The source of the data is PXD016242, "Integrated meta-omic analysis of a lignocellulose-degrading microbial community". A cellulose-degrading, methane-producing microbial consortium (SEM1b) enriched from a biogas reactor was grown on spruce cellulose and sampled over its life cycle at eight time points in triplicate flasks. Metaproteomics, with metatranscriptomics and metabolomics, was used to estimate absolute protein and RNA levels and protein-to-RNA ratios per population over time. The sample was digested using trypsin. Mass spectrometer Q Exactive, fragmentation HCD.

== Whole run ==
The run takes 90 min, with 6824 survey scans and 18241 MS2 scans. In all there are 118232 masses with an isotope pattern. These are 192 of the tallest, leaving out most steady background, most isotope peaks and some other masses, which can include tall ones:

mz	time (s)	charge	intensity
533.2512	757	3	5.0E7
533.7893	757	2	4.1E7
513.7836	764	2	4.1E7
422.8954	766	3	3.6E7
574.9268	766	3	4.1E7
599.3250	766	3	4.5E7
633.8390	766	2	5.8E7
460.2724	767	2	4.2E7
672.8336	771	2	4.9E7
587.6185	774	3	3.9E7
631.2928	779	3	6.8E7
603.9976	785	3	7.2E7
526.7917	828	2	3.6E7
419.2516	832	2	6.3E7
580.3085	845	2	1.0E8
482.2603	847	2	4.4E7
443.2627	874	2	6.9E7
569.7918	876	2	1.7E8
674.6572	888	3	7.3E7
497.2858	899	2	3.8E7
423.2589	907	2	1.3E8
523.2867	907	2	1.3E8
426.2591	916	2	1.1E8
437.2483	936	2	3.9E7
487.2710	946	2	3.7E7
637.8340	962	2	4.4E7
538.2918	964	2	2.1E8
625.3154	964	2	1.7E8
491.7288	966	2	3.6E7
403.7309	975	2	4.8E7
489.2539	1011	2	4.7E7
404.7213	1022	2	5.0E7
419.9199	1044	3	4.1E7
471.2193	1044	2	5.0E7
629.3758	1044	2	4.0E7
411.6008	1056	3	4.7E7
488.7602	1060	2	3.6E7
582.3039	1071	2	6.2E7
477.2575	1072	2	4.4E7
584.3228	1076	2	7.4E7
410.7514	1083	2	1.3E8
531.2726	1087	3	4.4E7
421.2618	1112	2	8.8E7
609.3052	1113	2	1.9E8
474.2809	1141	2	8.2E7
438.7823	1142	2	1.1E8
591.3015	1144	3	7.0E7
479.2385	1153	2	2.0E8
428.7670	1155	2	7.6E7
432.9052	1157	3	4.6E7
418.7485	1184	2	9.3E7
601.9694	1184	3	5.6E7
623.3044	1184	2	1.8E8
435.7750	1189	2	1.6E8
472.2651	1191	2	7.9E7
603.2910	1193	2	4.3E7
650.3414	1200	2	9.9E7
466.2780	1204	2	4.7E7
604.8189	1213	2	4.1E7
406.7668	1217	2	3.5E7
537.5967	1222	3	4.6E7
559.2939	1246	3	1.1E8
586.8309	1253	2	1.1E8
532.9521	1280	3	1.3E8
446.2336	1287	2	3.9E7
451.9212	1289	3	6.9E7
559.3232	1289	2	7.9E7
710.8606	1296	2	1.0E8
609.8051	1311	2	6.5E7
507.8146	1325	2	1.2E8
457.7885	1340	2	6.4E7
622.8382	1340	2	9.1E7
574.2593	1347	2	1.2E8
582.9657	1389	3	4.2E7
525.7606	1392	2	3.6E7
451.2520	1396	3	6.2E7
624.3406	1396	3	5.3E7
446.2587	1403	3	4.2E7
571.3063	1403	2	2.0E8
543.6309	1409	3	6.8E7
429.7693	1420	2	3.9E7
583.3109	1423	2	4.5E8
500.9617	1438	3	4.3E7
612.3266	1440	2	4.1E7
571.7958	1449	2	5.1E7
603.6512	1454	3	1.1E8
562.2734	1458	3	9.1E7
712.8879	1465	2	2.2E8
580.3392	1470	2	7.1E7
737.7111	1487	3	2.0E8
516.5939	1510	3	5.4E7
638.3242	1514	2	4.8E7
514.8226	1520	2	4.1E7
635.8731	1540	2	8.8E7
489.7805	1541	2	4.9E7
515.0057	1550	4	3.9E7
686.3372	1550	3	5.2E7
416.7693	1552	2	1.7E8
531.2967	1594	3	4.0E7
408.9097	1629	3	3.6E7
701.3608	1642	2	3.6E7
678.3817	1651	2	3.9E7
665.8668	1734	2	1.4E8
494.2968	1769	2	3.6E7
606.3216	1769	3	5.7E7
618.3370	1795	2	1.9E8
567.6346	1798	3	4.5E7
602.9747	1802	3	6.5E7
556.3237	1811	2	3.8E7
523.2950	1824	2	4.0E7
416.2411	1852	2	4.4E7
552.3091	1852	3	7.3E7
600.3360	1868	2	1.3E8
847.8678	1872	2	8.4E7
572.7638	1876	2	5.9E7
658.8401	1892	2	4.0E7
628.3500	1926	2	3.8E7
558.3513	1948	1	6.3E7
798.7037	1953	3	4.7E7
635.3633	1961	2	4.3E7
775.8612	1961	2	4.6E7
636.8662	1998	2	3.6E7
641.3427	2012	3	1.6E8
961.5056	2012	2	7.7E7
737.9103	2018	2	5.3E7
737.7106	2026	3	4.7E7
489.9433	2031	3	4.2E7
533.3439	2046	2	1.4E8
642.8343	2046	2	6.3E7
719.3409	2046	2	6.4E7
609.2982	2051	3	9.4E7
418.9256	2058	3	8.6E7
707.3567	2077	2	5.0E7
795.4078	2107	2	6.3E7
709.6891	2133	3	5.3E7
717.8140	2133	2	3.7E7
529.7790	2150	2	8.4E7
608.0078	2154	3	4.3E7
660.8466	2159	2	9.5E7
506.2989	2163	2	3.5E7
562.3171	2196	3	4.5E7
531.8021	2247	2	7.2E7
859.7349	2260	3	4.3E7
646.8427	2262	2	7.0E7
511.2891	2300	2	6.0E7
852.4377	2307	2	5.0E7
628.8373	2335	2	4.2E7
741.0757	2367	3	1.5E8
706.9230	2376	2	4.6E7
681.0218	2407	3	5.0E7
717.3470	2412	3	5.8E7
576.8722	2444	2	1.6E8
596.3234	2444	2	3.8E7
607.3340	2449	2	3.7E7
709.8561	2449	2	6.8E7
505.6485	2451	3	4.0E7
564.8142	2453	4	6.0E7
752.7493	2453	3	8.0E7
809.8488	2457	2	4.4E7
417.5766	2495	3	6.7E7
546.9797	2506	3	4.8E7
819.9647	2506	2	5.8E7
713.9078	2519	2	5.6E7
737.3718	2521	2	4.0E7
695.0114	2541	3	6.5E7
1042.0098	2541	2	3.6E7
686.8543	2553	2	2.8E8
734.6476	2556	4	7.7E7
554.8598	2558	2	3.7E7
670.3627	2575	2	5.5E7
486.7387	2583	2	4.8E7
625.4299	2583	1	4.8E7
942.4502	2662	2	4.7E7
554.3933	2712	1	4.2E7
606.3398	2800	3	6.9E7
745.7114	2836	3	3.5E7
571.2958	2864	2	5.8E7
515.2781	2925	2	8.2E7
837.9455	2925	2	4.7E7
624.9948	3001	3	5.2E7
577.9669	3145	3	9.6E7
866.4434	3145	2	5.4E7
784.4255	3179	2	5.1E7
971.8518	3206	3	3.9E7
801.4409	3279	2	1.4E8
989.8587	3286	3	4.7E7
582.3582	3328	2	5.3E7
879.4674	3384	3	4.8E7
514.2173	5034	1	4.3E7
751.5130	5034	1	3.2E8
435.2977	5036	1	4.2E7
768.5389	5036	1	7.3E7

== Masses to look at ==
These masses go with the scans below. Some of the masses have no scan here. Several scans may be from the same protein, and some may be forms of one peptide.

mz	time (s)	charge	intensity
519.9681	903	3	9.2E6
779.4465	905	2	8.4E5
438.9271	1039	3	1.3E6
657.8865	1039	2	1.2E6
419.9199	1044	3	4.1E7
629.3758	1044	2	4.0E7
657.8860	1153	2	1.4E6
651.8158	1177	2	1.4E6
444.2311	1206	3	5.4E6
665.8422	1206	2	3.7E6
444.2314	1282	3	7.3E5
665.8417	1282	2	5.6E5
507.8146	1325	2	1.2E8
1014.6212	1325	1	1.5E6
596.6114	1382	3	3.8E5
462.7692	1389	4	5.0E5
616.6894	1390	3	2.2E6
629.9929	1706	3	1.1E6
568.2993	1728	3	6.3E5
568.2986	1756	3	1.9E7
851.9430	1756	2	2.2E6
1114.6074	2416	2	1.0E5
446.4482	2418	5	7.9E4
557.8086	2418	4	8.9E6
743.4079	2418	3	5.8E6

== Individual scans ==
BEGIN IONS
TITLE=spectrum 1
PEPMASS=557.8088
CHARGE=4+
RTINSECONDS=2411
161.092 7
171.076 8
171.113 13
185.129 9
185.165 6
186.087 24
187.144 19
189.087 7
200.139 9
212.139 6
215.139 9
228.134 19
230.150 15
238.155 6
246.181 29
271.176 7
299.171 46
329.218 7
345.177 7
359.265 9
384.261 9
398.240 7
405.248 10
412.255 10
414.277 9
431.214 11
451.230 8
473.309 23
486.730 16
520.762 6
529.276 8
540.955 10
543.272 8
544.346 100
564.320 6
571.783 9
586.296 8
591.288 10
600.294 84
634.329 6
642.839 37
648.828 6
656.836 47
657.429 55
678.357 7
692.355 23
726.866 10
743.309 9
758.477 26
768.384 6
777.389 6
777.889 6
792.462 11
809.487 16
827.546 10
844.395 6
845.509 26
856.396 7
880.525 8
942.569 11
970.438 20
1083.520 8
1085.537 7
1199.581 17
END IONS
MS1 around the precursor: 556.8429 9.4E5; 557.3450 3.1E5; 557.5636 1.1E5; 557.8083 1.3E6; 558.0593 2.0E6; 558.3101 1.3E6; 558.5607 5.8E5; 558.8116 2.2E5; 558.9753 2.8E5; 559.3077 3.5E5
Assigned peaks: y(2) +VK (246.181), y(3) +I (359.265), y(4) +N (473.309), y(5) +A (544.346), y(6) +L (657.429), y(6)^2+ (329.218), y(7) +T (758.477), y(8) +S (845.509), b(2) +TK (230.150), b(3) +D (345.177), b(8) (844.395), b(9)^2+ +Q (486.730), b(10) +L (1085.537), b(10)^2+ (543.272), b(11)^2+ +G (571.783), b(12) +G (1199.581), b(12)^2+ (600.294), b(13)^2+ +L (656.836), b(14)^2+ +A (692.355), b(2)-H2O (212.139), b(12)-H2O^2+ (591.288), b(15)-H2O^2+ (726.866), b(16)-H2O^2+ (777.389), int ST-CO (161.092), int ST-H2O (171.076), int LG (171.113), int LA (185.129), int AN (186.087), int TL-CO (187.144), int ST (189.087), int NI-CO (200.139), int TL (215.139), int NI (228.134), int QLG (299.171), int ANIV (398.240), int LANI (412.255), b(16)-H2O^2+ 13C (777.889)
Matches: {"TKDSFGHAQLGGLASTLANIVK": "secure"}

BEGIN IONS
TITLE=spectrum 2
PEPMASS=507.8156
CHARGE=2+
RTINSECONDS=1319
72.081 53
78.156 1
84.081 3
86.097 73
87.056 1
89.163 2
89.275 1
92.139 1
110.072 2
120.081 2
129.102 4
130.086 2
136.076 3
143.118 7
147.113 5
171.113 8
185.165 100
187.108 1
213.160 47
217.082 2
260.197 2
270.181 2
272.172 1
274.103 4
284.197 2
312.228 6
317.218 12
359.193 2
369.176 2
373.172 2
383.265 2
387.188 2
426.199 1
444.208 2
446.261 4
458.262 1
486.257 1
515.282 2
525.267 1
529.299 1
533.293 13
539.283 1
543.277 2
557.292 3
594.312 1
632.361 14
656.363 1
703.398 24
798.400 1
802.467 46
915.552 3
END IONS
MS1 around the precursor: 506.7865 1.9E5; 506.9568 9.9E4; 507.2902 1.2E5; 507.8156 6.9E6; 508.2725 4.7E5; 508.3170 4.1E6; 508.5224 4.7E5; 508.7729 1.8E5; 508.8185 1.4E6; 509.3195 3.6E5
Assigned peaks: y(1) +K (147.113), y(2) +I (260.197), y(3) +G (317.218), y(4) +E (446.261), y(5) +S (533.293), y(6) +V (632.361), y(7) +A (703.398), y(8) +V (802.467), y(9) +I (915.552), b(2) +VI (213.160), b(3) +V (312.228), b(4) +A (383.265), y(1)-H2O (129.102), y(1)-NH3 (130.086), y(5)-H2O (515.282), a(2) (185.165), int VA-CO (143.118), int VA (171.113), int VS (187.108), int SE (217.082), int VAV (270.181), int SEG (274.103), int IVA (284.197), int VSEG (373.172), int AVSE (387.188), imm V (72.081), imm K-NH3 (84.081), imm L/I (86.097)
Matches: {"VIVAVSEGIK": "secure"}

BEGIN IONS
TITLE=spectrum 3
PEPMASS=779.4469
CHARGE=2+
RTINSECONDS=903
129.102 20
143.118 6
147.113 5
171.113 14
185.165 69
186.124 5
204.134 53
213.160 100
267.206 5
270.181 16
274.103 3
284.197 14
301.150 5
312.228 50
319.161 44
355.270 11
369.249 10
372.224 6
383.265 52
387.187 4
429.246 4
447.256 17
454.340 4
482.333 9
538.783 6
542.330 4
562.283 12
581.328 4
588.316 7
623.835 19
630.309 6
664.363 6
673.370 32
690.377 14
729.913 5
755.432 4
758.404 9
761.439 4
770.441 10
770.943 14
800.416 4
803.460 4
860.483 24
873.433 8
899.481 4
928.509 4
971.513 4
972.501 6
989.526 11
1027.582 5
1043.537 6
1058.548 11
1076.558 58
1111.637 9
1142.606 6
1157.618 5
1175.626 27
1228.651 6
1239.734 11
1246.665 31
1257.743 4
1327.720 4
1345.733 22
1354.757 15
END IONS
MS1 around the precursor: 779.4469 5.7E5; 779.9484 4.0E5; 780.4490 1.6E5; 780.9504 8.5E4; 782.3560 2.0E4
Relative to scan 2, this peptide measures about 543.26 Da heavier. Shared peaks include that scan's b(2), b(3), b(4) and y(1). Moved by the same mass: that scan's y(2) to 803.460 (y(7) here), y(3) to 860.483 (y(8) here), y(4) to 989.526 (y(9) here), y(5) to 1076.558 (y(10) here), y(6) to 1175.626 (y(11) here).
Assigned peaks: y(1) +K (147.113), y(2) +G (204.134), y(3) +N[Deamidated] (319.161), y(4) +K (447.256), y(5) +D (562.283), y(6) +K (690.377), y(7) +I (803.460), y(8) +G (860.483), y(9) +E (989.526), y(10) +S (1076.558), y(10)^2+ (538.783), y(11) +V (1175.626), y(11)^2+ (588.316), y(12) +A (1246.665), y(12)^2+ (623.835), y(13) +V (1345.733), y(13)^2+ (673.370), y(14)^2+ +I (729.913), b(2) +VI (213.160), b(3) +V (312.228), b(4) +A (383.265), b(5) +V (482.333), b(8) +SEG (755.432), b(11) +IKD (1111.637), b(12) +K (1239.734), b(13) +N[Deamidated] (1354.757), y(1)-H2O (129.102), y(2)-H2O (186.124), y(3)-H2O (301.150), y(4)-H2O (429.246), y(9)-H2O (971.513), y(9)-NH3 (972.501), y(10)-H2O (1058.548), y(11)-H2O (1157.618), y(12)-H2O (1228.651), y(13)-H2O (1327.720), y(13)-H2O^2+ (664.363), a(2) (185.165), a(4) (355.270), a(5) (454.340), precursor-H2O^2+ (770.441), int VA-CO (143.118), int VA (171.113), int VAV (270.181), int SEG (274.103), int IVA (284.197), int KDK (372.224), int AVSE (387.187), precursor-H2O^2+ 13C (770.943)
Matches: {"VIVAVSEGIKDKN[Deamidated]GK": "secure"}

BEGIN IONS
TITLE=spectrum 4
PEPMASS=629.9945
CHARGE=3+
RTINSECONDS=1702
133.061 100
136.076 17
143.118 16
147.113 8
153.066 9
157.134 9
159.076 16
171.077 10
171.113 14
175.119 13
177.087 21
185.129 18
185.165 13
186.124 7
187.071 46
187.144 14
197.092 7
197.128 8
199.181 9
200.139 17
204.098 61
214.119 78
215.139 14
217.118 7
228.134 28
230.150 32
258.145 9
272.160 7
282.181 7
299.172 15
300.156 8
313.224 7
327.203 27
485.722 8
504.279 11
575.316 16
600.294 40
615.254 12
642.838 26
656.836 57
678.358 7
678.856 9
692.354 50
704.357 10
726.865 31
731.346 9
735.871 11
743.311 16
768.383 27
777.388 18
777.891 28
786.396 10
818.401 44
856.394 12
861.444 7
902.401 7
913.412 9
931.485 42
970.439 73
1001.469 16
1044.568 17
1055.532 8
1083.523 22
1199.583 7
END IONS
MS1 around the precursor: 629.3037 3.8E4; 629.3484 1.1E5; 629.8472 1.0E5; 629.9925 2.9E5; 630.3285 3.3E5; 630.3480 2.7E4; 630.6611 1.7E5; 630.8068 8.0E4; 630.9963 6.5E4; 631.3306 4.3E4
Relative to scan 1, this peptide measures about 340.24 Da lighter. The peaks in common include that scan's b(2), b(12), b(12)^2+, b(13)^2+ and b(14)^2+. Shifted by that mass: scan 1's y(4) to 133.061 (y(1) here), y(5) to 204.098 (y(2) here).
Assigned peaks: y(1) +N (133.061), y(2) +A (204.098), y(11) (1044.568), b(2) +TK (230.150), b(12) (1199.583), b(12)^2+ (600.294), b(13)^2+ +L (656.836), b(14)^2+ +A (692.354), b(15)^2+ +S (735.871), b(16)^2+ +T (786.396), y(2)-NH3 (187.071), y(3)-H2O (299.172), y(3)-NH3 (300.156), b(15)-H2O^2+ (726.865), b(16)-H2O^2+ (777.388), int LGG (228.134), int LAS (272.160), b(16)-H2O^2+ 13C (777.891)
Matches: {"TKDSFGHAQLGGLASTLAN": "secure"}

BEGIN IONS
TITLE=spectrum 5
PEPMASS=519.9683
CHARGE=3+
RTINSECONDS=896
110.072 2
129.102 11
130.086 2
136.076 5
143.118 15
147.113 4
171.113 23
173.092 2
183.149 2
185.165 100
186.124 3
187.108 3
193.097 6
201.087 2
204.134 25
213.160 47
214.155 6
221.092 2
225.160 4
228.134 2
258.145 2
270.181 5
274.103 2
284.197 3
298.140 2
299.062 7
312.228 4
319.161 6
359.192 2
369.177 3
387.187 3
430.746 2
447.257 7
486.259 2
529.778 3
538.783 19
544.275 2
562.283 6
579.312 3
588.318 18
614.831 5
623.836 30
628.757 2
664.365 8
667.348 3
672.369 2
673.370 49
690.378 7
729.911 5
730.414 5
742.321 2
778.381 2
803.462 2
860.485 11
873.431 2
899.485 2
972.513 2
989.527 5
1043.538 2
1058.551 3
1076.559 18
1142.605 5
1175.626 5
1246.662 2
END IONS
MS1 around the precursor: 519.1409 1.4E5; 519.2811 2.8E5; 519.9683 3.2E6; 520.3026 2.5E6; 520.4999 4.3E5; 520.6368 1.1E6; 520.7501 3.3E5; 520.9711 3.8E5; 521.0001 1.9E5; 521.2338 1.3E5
Same neutral mass as scan 3, in a different charge state and at about the same time. Recurring here: that scan's y(10), y(10)^2+, y(11), y(11)^2+, y(12), y(12)^2+, y(13)^2+ and y(14)^2+.
Assigned peaks: y(1) +K (147.113), y(2) +G (204.134), y(3) +N[Deamidated] (319.161), y(4) +K (447.257), y(5) +D (562.283), y(6) +K (690.378), y(7) +I (803.462), y(8) +G (860.485), y(8)^2+ (430.746), y(9) +E (989.527), y(10) +S (1076.559), y(10)^2+ (538.783), y(11) +V (1175.626), y(11)^2+ (588.318), y(12) +A (1246.662), y(12)^2+ (623.836), y(13)^2+ +V (673.370), y(14)^2+ +I (729.911), b(2) +VI (213.160), b(3) +V (312.228), y(1)-H2O (129.102), y(1)-NH3 (130.086), y(2)-H2O (186.124), y(2)-NH3 (187.108), y(5)-H2O (544.275), y(6)-H2O (672.369), y(9)-H2O^2+ (486.259), y(10)-H2O (1058.551), y(10)-H2O^2+ (529.778), y(11)-H2O^2+ (579.312), y(12)-H2O^2+ (614.831), y(13)-H2O^2+ (664.365), a(2) (185.165), int VA-CO (143.118), int VA (171.113), int AVS (258.145), int VAV (270.181), int SEG (274.103), int IVA (284.197), int AVSE (387.187), y(14)^2+ 13C (730.414)
Matches: {"VIVAVSEGIKDKN[Deamidated]GK": "secure"}

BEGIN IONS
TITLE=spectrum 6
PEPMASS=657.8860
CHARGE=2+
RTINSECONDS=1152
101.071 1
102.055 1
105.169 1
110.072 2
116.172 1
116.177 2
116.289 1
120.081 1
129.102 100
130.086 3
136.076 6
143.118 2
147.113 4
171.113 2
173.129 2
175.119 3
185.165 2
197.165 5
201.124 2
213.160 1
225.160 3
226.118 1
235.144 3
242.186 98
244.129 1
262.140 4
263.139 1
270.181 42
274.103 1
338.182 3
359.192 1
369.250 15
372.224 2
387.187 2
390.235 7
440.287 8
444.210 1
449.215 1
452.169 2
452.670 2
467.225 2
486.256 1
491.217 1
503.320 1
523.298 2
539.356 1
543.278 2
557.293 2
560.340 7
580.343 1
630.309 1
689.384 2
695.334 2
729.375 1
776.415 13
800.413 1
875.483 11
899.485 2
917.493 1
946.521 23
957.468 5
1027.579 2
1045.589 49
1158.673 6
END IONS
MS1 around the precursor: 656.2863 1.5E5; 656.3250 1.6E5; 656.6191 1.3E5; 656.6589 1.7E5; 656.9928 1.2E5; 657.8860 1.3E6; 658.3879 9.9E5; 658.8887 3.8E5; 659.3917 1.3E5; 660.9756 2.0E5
Assigned peaks: y(1) +K (147.113), y(2) +D (262.140), y(3) +K (390.235), y(4) +I (503.320), y(5) +G (560.340), y(6) +E (689.384), y(7) +S (776.415), y(8) +V (875.483), y(9) +A (946.521), y(10) +V (1045.589), y(10)^2+ (523.298), y(11) +I (1158.673), b(2) +[Carbamidomethyl]-VI (270.181), b(3) +V (369.250), b(4) +A (440.287), b(5) +V (539.356), y(1)-NH3 (130.086), y(2)-H2O (244.129), y(3)-H2O (372.224), y(10)-H2O (1027.579), a(1) (129.102), a(2) (242.186), int VA-CO (143.118), int VA (171.113), int IV-CO (185.165), int IV (213.160), int SEG (274.103), int AVSE (387.187), imm E (102.055)
Matches: {"[Carbamidomethyl]-VIVAVSEGIKDK": "favoured"}

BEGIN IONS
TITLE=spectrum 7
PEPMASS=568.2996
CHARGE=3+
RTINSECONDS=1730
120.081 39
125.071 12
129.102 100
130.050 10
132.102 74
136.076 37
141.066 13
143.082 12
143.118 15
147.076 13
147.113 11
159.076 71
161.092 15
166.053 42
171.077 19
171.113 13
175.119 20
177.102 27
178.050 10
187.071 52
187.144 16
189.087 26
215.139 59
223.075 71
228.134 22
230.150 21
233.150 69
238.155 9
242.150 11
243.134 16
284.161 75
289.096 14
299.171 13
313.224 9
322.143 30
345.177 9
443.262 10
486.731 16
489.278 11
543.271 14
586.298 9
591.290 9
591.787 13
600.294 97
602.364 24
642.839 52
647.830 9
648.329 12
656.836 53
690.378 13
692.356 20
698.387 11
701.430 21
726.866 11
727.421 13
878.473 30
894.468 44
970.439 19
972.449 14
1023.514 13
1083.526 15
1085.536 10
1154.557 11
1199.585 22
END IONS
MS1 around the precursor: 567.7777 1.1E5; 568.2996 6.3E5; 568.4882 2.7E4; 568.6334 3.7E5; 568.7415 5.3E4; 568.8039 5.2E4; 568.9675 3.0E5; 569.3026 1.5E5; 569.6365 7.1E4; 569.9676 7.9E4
Relative to scan 4, the neutral mass is about 185.08 Da lighter. Recurring here: that scan's b(2), b(12), b(12)^2+, b(13)^2+ and b(14)^2+.
Assigned peaks: y(1) +L (132.102), y(2) +T (233.150), b(2) +TK (230.150), b(3) +D (345.177), b(9) (972.449), b(9)^2+ (486.731), b(10) +L (1085.536), b(10)^2+ (543.271), b(12) +GG (1199.585), b(12)^2+ (600.294), b(13)^2+ +L (656.836), b(14)^2+ +A (692.356), y(2)-H2O (215.139), b(12)-H2O^2+ (591.290), b(12)-NH3^2+ (591.787), b(13)-H2O^2+ (647.830), b(13)-NH3^2+ (648.329), b(15)-H2O^2+ (726.866), int LGG (228.134), int GLA (242.150), int QLG (299.171), imm F (120.081)
Matches: {"TKDSFGHAQLGGLASTL": "secure"}

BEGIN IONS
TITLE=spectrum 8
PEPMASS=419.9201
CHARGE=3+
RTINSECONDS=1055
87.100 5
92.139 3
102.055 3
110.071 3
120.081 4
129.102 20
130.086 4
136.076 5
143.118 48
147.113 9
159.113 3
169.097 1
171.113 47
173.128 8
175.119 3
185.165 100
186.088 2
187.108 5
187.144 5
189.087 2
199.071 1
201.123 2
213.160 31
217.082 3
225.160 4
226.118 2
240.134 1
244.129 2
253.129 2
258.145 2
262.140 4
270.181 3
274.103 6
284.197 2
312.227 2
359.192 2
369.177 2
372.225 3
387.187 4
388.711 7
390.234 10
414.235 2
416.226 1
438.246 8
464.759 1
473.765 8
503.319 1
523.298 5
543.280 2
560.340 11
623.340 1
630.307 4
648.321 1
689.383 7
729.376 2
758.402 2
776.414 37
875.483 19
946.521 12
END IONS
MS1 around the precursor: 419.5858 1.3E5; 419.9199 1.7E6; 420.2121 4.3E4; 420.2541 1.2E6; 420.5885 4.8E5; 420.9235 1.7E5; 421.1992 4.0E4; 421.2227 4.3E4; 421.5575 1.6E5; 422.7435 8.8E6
Relative to scan 2, the neutral mass is about 243.12 Da heavier. Recurring here: scan 2's b(2), b(3) and y(1). Moved by the same mass: scan 2's y(2) to 503.319 (y(4) here), y(3) to 560.340 (y(5) here), y(4) to 689.383 (y(6) here), y(5) to 776.414 (y(7) here), y(6) to 875.483 (y(8) here).
Assigned peaks: y(1) +K (147.113), y(2) +D (262.140), y(3) +K (390.234), y(4) +I (503.319), y(5) +G (560.340), y(6) +E (689.383), y(7) +S (776.414), y(7)^2+ (388.711), y(8) +V (875.483), y(8)^2+ (438.246), y(9) +A (946.521), y(9)^2+ (473.765), y(10)^2+ +V (523.298), b(2) +VI (213.160), b(3) +V (312.227), y(1)-H2O (129.102), y(1)-NH3 (130.086), y(2)-H2O (244.129), y(3)-H2O (372.225), y(3)-NH3^2+ (187.108), y(7)-H2O (758.402), y(9)-H2O^2+ (464.759), a(2) (185.165), int VA-CO (143.118), int VA (171.113), int SE-CO (189.087), int SE-H2O (199.071), int SE (217.082), int AVS-H2O (240.134), int AVS (258.145), int VAV (270.181), int SEG (274.103), int IVA (284.197), int AVSE (387.187), int GIKD (414.235), imm E (102.055)
Matches: {"VIVAVSEGIKDK": "secure"}

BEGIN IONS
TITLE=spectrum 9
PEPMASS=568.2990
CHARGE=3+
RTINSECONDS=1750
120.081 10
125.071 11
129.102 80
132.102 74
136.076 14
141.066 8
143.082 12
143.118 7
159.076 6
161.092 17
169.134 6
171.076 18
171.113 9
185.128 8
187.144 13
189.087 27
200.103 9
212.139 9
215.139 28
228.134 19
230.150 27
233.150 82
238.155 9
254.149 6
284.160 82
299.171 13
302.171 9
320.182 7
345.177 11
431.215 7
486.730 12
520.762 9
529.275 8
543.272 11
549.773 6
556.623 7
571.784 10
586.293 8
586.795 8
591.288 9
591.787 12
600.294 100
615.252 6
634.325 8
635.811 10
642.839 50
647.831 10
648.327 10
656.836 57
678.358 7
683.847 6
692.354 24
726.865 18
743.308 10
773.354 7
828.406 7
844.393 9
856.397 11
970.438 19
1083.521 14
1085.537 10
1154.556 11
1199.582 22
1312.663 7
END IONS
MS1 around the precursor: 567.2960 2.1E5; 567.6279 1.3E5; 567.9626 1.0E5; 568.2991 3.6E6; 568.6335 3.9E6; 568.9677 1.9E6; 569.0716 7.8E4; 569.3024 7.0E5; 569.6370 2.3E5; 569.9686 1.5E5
The same precursor as scan 7 and at about the same time. Shared peaks include that scan's b(10), b(10)^2+, b(12), b(12)^2+, b(13)^2+, b(14)^2+, y(1) and y(2).
Assigned peaks: y(1) +L (132.102), y(2) +T (233.150), y(3) +S (320.182), b(2) +TK (230.150), b(3) +D (345.177), b(7) (773.354), b(8) +A (844.393), b(9)^2+ +Q (486.730), b(10) +L (1085.537), b(10)^2+ (543.272), b(11)^2+ +G (571.784), b(12) +G (1199.582), b(12)^2+ (600.294), b(13) +L (1312.663), b(13)^2+ (656.836), b(14)^2+ +A (692.354), y(2)-H2O (215.139), y(3)-H2O (302.171), b(2)-H2O (212.139), b(12)-H2O^2+ (591.288), b(12)-NH3^2+ (591.787), b(13)-H2O^2+ (647.831), b(13)-NH3^2+ (648.327), b(14)-NH3^2+ (683.847), b(15)-H2O^2+ (726.865), int AS-H2O (141.066), int LG-CO (143.118), int AS (159.076), int ST-CO (161.092), int ST-H2O (171.076), int LG (171.113), int LA (185.128), int ST (189.087), int AQ (200.103), int LGG (228.134), int QLG (299.171), imm F (120.081)
Matches: {"TKDSFGHAQLGGLASTL": "secure"}

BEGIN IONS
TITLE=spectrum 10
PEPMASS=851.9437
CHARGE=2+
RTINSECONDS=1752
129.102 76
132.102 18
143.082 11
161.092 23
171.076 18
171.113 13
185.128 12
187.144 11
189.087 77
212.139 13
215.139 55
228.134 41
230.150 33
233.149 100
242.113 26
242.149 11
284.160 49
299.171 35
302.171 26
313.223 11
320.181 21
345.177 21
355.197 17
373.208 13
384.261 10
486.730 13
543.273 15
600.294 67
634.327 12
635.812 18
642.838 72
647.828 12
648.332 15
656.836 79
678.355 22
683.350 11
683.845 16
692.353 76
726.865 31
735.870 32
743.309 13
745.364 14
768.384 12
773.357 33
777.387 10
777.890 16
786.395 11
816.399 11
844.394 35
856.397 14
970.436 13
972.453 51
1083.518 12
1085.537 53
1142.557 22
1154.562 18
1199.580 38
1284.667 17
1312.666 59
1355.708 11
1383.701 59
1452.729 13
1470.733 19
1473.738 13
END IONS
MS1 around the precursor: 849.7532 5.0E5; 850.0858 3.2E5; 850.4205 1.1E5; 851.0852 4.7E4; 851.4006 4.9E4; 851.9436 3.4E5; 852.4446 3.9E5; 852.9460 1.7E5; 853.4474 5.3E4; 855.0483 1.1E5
The same neutral mass as scan 9, at another charge and at about the same time. Shared peaks include scan 9's b(12), b(12)^2+, b(13), b(13)^2+, b(14)^2+, y(1), y(2) and y(3).
Assigned peaks: y(1) +L (132.102), y(2) +T (233.149), y(3) +S (320.181), y(15) (1473.738), b(2) +TK (230.150), b(3) +D (345.177), b(7) (773.357), b(8) +A (844.394), b(9) +Q (972.453), b(9)^2+ (486.730), b(10) +L (1085.537), b(10)^2+ (543.273), b(11) +G (1142.557), b(12) +G (1199.580), b(12)^2+ (600.294), b(13) +L (1312.666), b(13)^2+ (656.836), b(14) +A (1383.701), b(14)^2+ (692.353), b(15) +S (1470.733), b(15)^2+ (735.870), b(16)^2+ +T (786.395), y(2)-H2O (215.139), y(3)-H2O (302.171), y(4)-H2O (373.208), b(2)-H2O (212.139), b(13)-H2O^2+ (647.828), b(14)-H2O^2+ (683.350), b(14)-NH3^2+ (683.845), b(15)-H2O (1452.729), b(15)-H2O^2+ (726.865), b(16)-H2O^2+ (777.387), a(7) (745.364), a(8) (816.399), a(13) (1284.667), a(14) (1355.708), int ST-CO (161.092), int ST-H2O (171.076), int LG (171.113), int LA (185.128), int ST (189.087), int LGG (228.134), int QL (242.149), int QLG (299.171), b(13)-H2O^2+ 13C (648.332), b(16)-H2O^2+ 13C (777.890)
Matches: {"TKDSFGHAQLGGLASTL": "secure"}

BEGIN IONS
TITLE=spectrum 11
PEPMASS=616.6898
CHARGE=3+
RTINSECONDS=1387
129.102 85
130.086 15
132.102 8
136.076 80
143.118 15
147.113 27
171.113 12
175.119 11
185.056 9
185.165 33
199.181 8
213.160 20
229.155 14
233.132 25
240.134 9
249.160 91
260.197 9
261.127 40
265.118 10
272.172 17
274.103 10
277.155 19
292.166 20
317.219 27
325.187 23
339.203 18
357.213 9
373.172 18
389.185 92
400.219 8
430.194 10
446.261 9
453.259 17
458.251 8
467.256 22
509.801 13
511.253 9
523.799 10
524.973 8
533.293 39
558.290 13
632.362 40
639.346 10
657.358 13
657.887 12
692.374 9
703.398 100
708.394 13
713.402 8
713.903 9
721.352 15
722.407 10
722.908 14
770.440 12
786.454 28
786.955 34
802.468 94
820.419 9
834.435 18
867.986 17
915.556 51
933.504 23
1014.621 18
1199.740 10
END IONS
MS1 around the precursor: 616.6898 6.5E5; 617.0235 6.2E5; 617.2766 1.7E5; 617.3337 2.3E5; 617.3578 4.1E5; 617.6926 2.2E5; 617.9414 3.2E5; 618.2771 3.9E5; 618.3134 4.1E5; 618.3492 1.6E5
Relative to scan 2, the neutral mass is about 833.43 Da heavier. Shared peaks include that scan's y(2), y(3), y(4), y(5), y(6), y(7), y(8) and y(9).
Assigned peaks: y(1) +K (147.113), y(2) +I (260.197), y(3) +G (317.219), y(4) +E (446.261), y(5) +S (533.293), y(6) +V (632.362), y(7) +A (703.398), y(8) +V (802.468), y(9) +I (915.556), y(10) +V (1014.621), y(12) +GK (1199.740), y(13)^2+ +N[Deamidated] (657.887), y(14)^2+ +E (722.407), y(15)^2+ +K (786.454), y(16)^2+ +Y (867.986), b(2) +IY (277.155), b(7) (834.435), b(8) +V (933.504), b(8)^2+ (467.256), b(9)^2+ +I (523.799), y(1)-H2O (129.102), y(1)-NH3 (130.086), y(14)-H2O^2+ (713.402), b(8)-H2O^2+ (458.251), a(2) (249.160), int VA-CO (143.118), int VA (171.113), int VI-CO (185.165), int VI (213.160), int SEG (274.103), int YK (292.166), int VAVS (357.213), int KEN[Deamidated] (373.172), int N[Deamidated]GKV (400.219), int KEN[Deamidated]G (430.194), imm Y (136.076), y(14)-H2O^2+ 13C (713.903), y(14)^2+ 13C (722.908), y(15)^2+ 13C (786.955)
Matches: {"IYKEN[Deamidated]GKVIVAVSEGIK": "secure"}

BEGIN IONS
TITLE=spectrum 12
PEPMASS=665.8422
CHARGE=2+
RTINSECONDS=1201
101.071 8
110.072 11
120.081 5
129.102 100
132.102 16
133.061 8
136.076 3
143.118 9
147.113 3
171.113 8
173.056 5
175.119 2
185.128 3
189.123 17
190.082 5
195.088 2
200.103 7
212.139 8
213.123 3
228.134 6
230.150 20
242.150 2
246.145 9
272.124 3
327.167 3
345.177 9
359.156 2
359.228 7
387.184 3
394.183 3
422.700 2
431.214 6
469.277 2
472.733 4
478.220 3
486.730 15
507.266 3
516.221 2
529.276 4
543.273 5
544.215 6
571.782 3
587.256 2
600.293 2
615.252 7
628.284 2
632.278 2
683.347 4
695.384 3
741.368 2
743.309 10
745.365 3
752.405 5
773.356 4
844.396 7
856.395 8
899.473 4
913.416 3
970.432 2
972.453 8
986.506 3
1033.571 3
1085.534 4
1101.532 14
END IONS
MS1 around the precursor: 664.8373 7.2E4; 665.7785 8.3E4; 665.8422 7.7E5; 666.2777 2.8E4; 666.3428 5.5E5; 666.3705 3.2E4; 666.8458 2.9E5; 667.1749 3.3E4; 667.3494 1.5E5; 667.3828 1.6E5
Against scan 10, the neutral mass is about 372.20 Da lighter. Recurring here: scan 10's b(7), b(8), b(9), b(9)^2+, b(10), b(10)^2+, b(12)^2+ and y(1). Moved by the same mass: that scan's y(15) to 1101.532 (y(11) here).
Assigned peaks: y(1) +L (132.102), y(2) +G (189.123), y(3) +G (246.145), y(4) +L (359.228), y(7) +HAQ (695.384), y(8) +G (752.405), y(9) +F (899.473), y(10) +S (986.506), y(11) +D (1101.532), b(2) +TK (230.150), b(3) +D (345.177), b(7) (773.356), b(7)^2+ (387.184), b(8) +A (844.396), b(8)^2+ (422.700), b(9) +Q (972.453), b(9)^2+ (486.730), b(10) +L (1085.534), b(10)^2+ (543.273), b(11)^2+ +G (571.782), b(12)^2+ +G (600.293), y(2)-H2O (171.113), y(3)-H2O (228.134), b(2)-H2O (212.139), b(2)-NH3 (213.123), b(3)-H2O (327.167), b(9)-NH3^2+ (478.220), a(7) (745.365), int GH (195.088), int AQ (200.103), int QL (242.150), int GHAQ (394.183), imm Q (101.071), imm H (110.072), imm F (120.081)
Matches: {"TKDSFGHAQLGGL": "secure"}

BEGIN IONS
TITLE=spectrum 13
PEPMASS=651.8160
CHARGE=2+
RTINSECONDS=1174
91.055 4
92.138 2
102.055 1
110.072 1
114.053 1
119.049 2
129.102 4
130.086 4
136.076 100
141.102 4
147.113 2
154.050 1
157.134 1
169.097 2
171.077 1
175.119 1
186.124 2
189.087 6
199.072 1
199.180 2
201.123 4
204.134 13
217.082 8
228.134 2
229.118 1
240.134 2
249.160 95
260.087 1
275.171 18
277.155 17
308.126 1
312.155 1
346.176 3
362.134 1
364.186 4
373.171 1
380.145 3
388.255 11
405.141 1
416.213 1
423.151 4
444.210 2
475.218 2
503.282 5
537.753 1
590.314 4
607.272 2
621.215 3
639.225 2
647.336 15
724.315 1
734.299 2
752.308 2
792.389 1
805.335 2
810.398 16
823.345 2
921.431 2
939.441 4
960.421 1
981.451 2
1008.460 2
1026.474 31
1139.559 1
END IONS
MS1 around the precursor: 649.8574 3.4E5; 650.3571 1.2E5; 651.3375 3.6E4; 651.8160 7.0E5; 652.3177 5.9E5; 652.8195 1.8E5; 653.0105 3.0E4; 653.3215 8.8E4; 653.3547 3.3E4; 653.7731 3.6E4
Assigned peaks: no assignments
Matches: not identified

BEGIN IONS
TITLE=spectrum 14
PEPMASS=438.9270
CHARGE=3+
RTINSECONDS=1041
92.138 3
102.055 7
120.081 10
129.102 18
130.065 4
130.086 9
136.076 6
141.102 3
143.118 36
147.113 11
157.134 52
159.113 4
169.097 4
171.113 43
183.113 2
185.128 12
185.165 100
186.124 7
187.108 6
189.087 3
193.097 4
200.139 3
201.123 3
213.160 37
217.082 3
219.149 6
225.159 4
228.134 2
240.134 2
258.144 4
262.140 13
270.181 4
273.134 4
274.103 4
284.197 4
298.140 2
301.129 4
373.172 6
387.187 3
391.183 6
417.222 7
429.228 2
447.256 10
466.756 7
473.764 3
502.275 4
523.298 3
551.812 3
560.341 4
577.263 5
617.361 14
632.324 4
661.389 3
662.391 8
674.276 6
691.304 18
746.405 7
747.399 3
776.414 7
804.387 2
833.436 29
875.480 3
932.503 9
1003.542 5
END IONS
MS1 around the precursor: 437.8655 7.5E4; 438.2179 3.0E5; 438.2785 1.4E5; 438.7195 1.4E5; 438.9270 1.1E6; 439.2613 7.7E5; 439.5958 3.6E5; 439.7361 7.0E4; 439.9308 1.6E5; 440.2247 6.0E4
Against scan 8, the neutral mass is about 57.02 Da heavier. Shared peaks include that scan's b(2), y(1) and y(2). Moved by the same mass: that scan's y(3) to 447.256, y(4) to 560.341, y(5) to 617.361, y(6) to 746.405, y(7) to 833.436.
Assigned peaks: y(1) +K (147.113), y(2) +D (262.140), y(3) +K[Carbamidomethyl] (447.256), y(4) +I (560.341), y(5) +G (617.361), y(6) +E (746.405), y(7) +S (833.436), y(7)^2+ (417.222), y(8) +V (932.503), y(8)^2+ (466.756), y(9) +A (1003.542), y(9)^2+ (502.275), y(10)^2+ +V (551.812), b(2) +VI (213.160), y(1)-H2O (129.102), y(1)-NH3 (130.086), a(2) (185.165), int VA-CO (143.118), int VS-CO (159.113), int VS-H2O (169.097), int VA (171.113), int VS (187.108), int SE-CO (189.087), int SE (217.082), int AVS-H2O (240.134), int AVS (258.144), int VAV (270.181), int SEG (274.103), int IVA (284.197), int VSEG (373.172), int AVSE (387.187), imm E (102.055)
Matches: {"VIVAVSEGIK[Carbamidomethyl]DK": "favoured"}

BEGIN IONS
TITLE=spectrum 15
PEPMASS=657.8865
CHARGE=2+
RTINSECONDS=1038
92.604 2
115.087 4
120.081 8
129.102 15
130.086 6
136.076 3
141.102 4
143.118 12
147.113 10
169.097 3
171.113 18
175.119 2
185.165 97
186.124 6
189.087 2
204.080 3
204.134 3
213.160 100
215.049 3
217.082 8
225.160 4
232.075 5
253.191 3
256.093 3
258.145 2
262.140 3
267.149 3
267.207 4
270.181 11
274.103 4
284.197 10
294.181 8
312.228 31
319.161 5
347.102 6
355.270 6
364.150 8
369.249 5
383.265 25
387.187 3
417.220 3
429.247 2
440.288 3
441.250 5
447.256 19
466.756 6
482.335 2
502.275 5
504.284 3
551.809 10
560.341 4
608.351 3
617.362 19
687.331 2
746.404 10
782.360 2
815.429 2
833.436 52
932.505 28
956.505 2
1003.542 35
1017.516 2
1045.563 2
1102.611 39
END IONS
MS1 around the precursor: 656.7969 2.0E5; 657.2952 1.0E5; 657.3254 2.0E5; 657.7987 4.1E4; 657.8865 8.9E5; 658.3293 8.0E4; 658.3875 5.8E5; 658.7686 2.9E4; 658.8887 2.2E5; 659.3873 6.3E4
Relative to scan 8, this peptide measures about 57.02 Da heavier. Recurring here: that scan's b(2), b(3), y(1) and y(2). Moved by the same mass: that scan's y(3) to 447.256, y(4) to 560.341, y(5) to 617.362, y(6) to 746.404, y(7) to 833.436.
Assigned peaks: y(1) +K (147.113), y(2) +D (262.140), y(3) +K[Carbamidomethyl] (447.256), y(4) +I (560.341), y(5) +G (617.362), y(6) +E (746.404), y(7) +S (833.436), y(7)^2+ (417.220), y(8) +V (932.505), y(8)^2+ (466.756), y(9) +A (1003.542), y(9)^2+ (502.275), y(10) +V (1102.611), y(10)^2+ (551.809), y(11)^2+ +I (608.351), b(2) +VI (213.160), b(3) +V (312.228), b(4) +A (383.265), b(5) +V (482.335), y(1)-H2O (129.102), y(1)-NH3 (130.086), y(3)-H2O (429.247), y(7)-H2O (815.429), a(2) (185.165), a(4) (355.270), int VA-CO (143.118), int VA (171.113), int SE-CO (189.087), int SE (217.082), int SEG-H2O (256.093), int AVS (258.145), int VAV (270.181), int SEG (274.103), int IVA (284.197), int AVSE (387.187)
Matches: {"VIVAVSEGIK[Carbamidomethyl]DK": "uncertain", "VIVAVSEGIKD[Carbamidomethyl]K": "outside chance"}

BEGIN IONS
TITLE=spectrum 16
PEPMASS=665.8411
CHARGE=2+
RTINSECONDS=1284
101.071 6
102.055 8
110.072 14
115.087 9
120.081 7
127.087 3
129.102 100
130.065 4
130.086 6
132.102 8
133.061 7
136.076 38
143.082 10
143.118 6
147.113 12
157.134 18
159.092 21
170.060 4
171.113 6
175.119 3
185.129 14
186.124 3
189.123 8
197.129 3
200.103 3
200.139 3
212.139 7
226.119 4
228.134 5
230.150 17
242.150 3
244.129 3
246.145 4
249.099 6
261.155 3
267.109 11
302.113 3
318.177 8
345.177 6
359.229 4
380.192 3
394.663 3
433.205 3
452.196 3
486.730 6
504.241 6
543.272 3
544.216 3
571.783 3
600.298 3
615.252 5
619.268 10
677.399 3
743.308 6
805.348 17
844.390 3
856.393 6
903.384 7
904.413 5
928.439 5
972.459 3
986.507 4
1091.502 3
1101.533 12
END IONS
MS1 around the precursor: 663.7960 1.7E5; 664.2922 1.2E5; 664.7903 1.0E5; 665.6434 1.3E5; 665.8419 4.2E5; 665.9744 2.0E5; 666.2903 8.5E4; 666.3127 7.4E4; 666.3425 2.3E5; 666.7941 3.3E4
Same precursor as scan 12. Recurring here: scan 12's b(11)^2+, b(12)^2+, y(1), y(2), y(3), y(4), y(10) and y(11).
Assigned peaks: y(1) +L (132.102), y(2) +G (189.123), y(3) +G (246.145), y(4) +L (359.229), y(10) (986.507), y(11) +D (1101.533), b(2) +TK (230.150), b(3) +D (345.177), b(8) (844.390), b(9) +Q (972.459), b(9)^2+ (486.730), b(10)^2+ +L (543.272), b(11)^2+ +G (571.783), b(12)^2+ +G (600.298), y(2)-H2O (171.113), y(3)-H2O (228.134), b(2)-H2O (212.139), b(6)-NH3 (619.268), imm Q (101.071), imm H (110.072), imm F (120.081)
Matches: {"TKDSFGHAQLGGL": "secure"}

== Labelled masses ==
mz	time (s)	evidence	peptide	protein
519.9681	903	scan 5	VIVAVSEGIKDKN[Deamidated]GK	pfp
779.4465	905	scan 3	VIVAVSEGIKDKN[Deamidated]GK	pfp
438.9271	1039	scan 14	VIVAVSEGIK[Carbamidomethyl]DK (uncertain)	pfp, if the peptide is right
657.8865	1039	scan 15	VIVAVSEGIK[Carbamidomethyl]DK (uncertain)	pfp, if the peptide is right
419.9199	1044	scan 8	VIVAVSEGIKDK	pfp
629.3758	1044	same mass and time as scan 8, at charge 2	VIVAVSEGIKDK	pfp
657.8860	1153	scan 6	[Carbamidomethyl]-VIVAVSEGIKDK (uncertain)	pfp, if the peptide is right
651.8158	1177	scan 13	no label	-
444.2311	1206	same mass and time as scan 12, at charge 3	TKDSFGHAQLGGL	pfp
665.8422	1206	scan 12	TKDSFGHAQLGGL	pfp
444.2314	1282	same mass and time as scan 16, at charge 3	TKDSFGHAQLGGL	pfp
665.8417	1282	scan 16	TKDSFGHAQLGGL	pfp
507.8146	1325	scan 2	VIVAVSEGIK	pfp
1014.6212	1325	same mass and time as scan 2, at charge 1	VIVAVSEGIK	pfp
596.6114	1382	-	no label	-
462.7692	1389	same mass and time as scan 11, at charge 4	IYKEN[Deamidated]GKVIVAVSEGIK	pfp
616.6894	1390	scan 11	IYKEN[Deamidated]GKVIVAVSEGIK	pfp
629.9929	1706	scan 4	TKDSFGHAQLGGLASTLAN	pfp
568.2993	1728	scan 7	TKDSFGHAQLGGLASTL	pfp
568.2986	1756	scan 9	TKDSFGHAQLGGLASTL	pfp
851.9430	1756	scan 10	TKDSFGHAQLGGLASTL	pfp
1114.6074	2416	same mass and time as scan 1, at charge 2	TKDSFGHAQLGGLASTLANIVK	pfp
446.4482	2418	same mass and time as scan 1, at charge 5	TKDSFGHAQLGGLASTLANIVK	pfp
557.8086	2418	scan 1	TKDSFGHAQLGGLASTLANIVK	pfp
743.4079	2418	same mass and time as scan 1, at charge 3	TKDSFGHAQLGGLASTLANIVK	pfp

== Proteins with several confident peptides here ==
- Scans 1, 2, 3, 4, 5, 7, 8, 9, 10, 11, 12 and 16: 8 peptides of Pyrophosphate--fructose 6-phosphate 1-phosphotransferase (pfp, A3DCA6, Acetivibrio thermocellus). These scans cover residues 232-253 and 265-286 of its 415 residues. Scans 6, 14 and 15 may belong here too.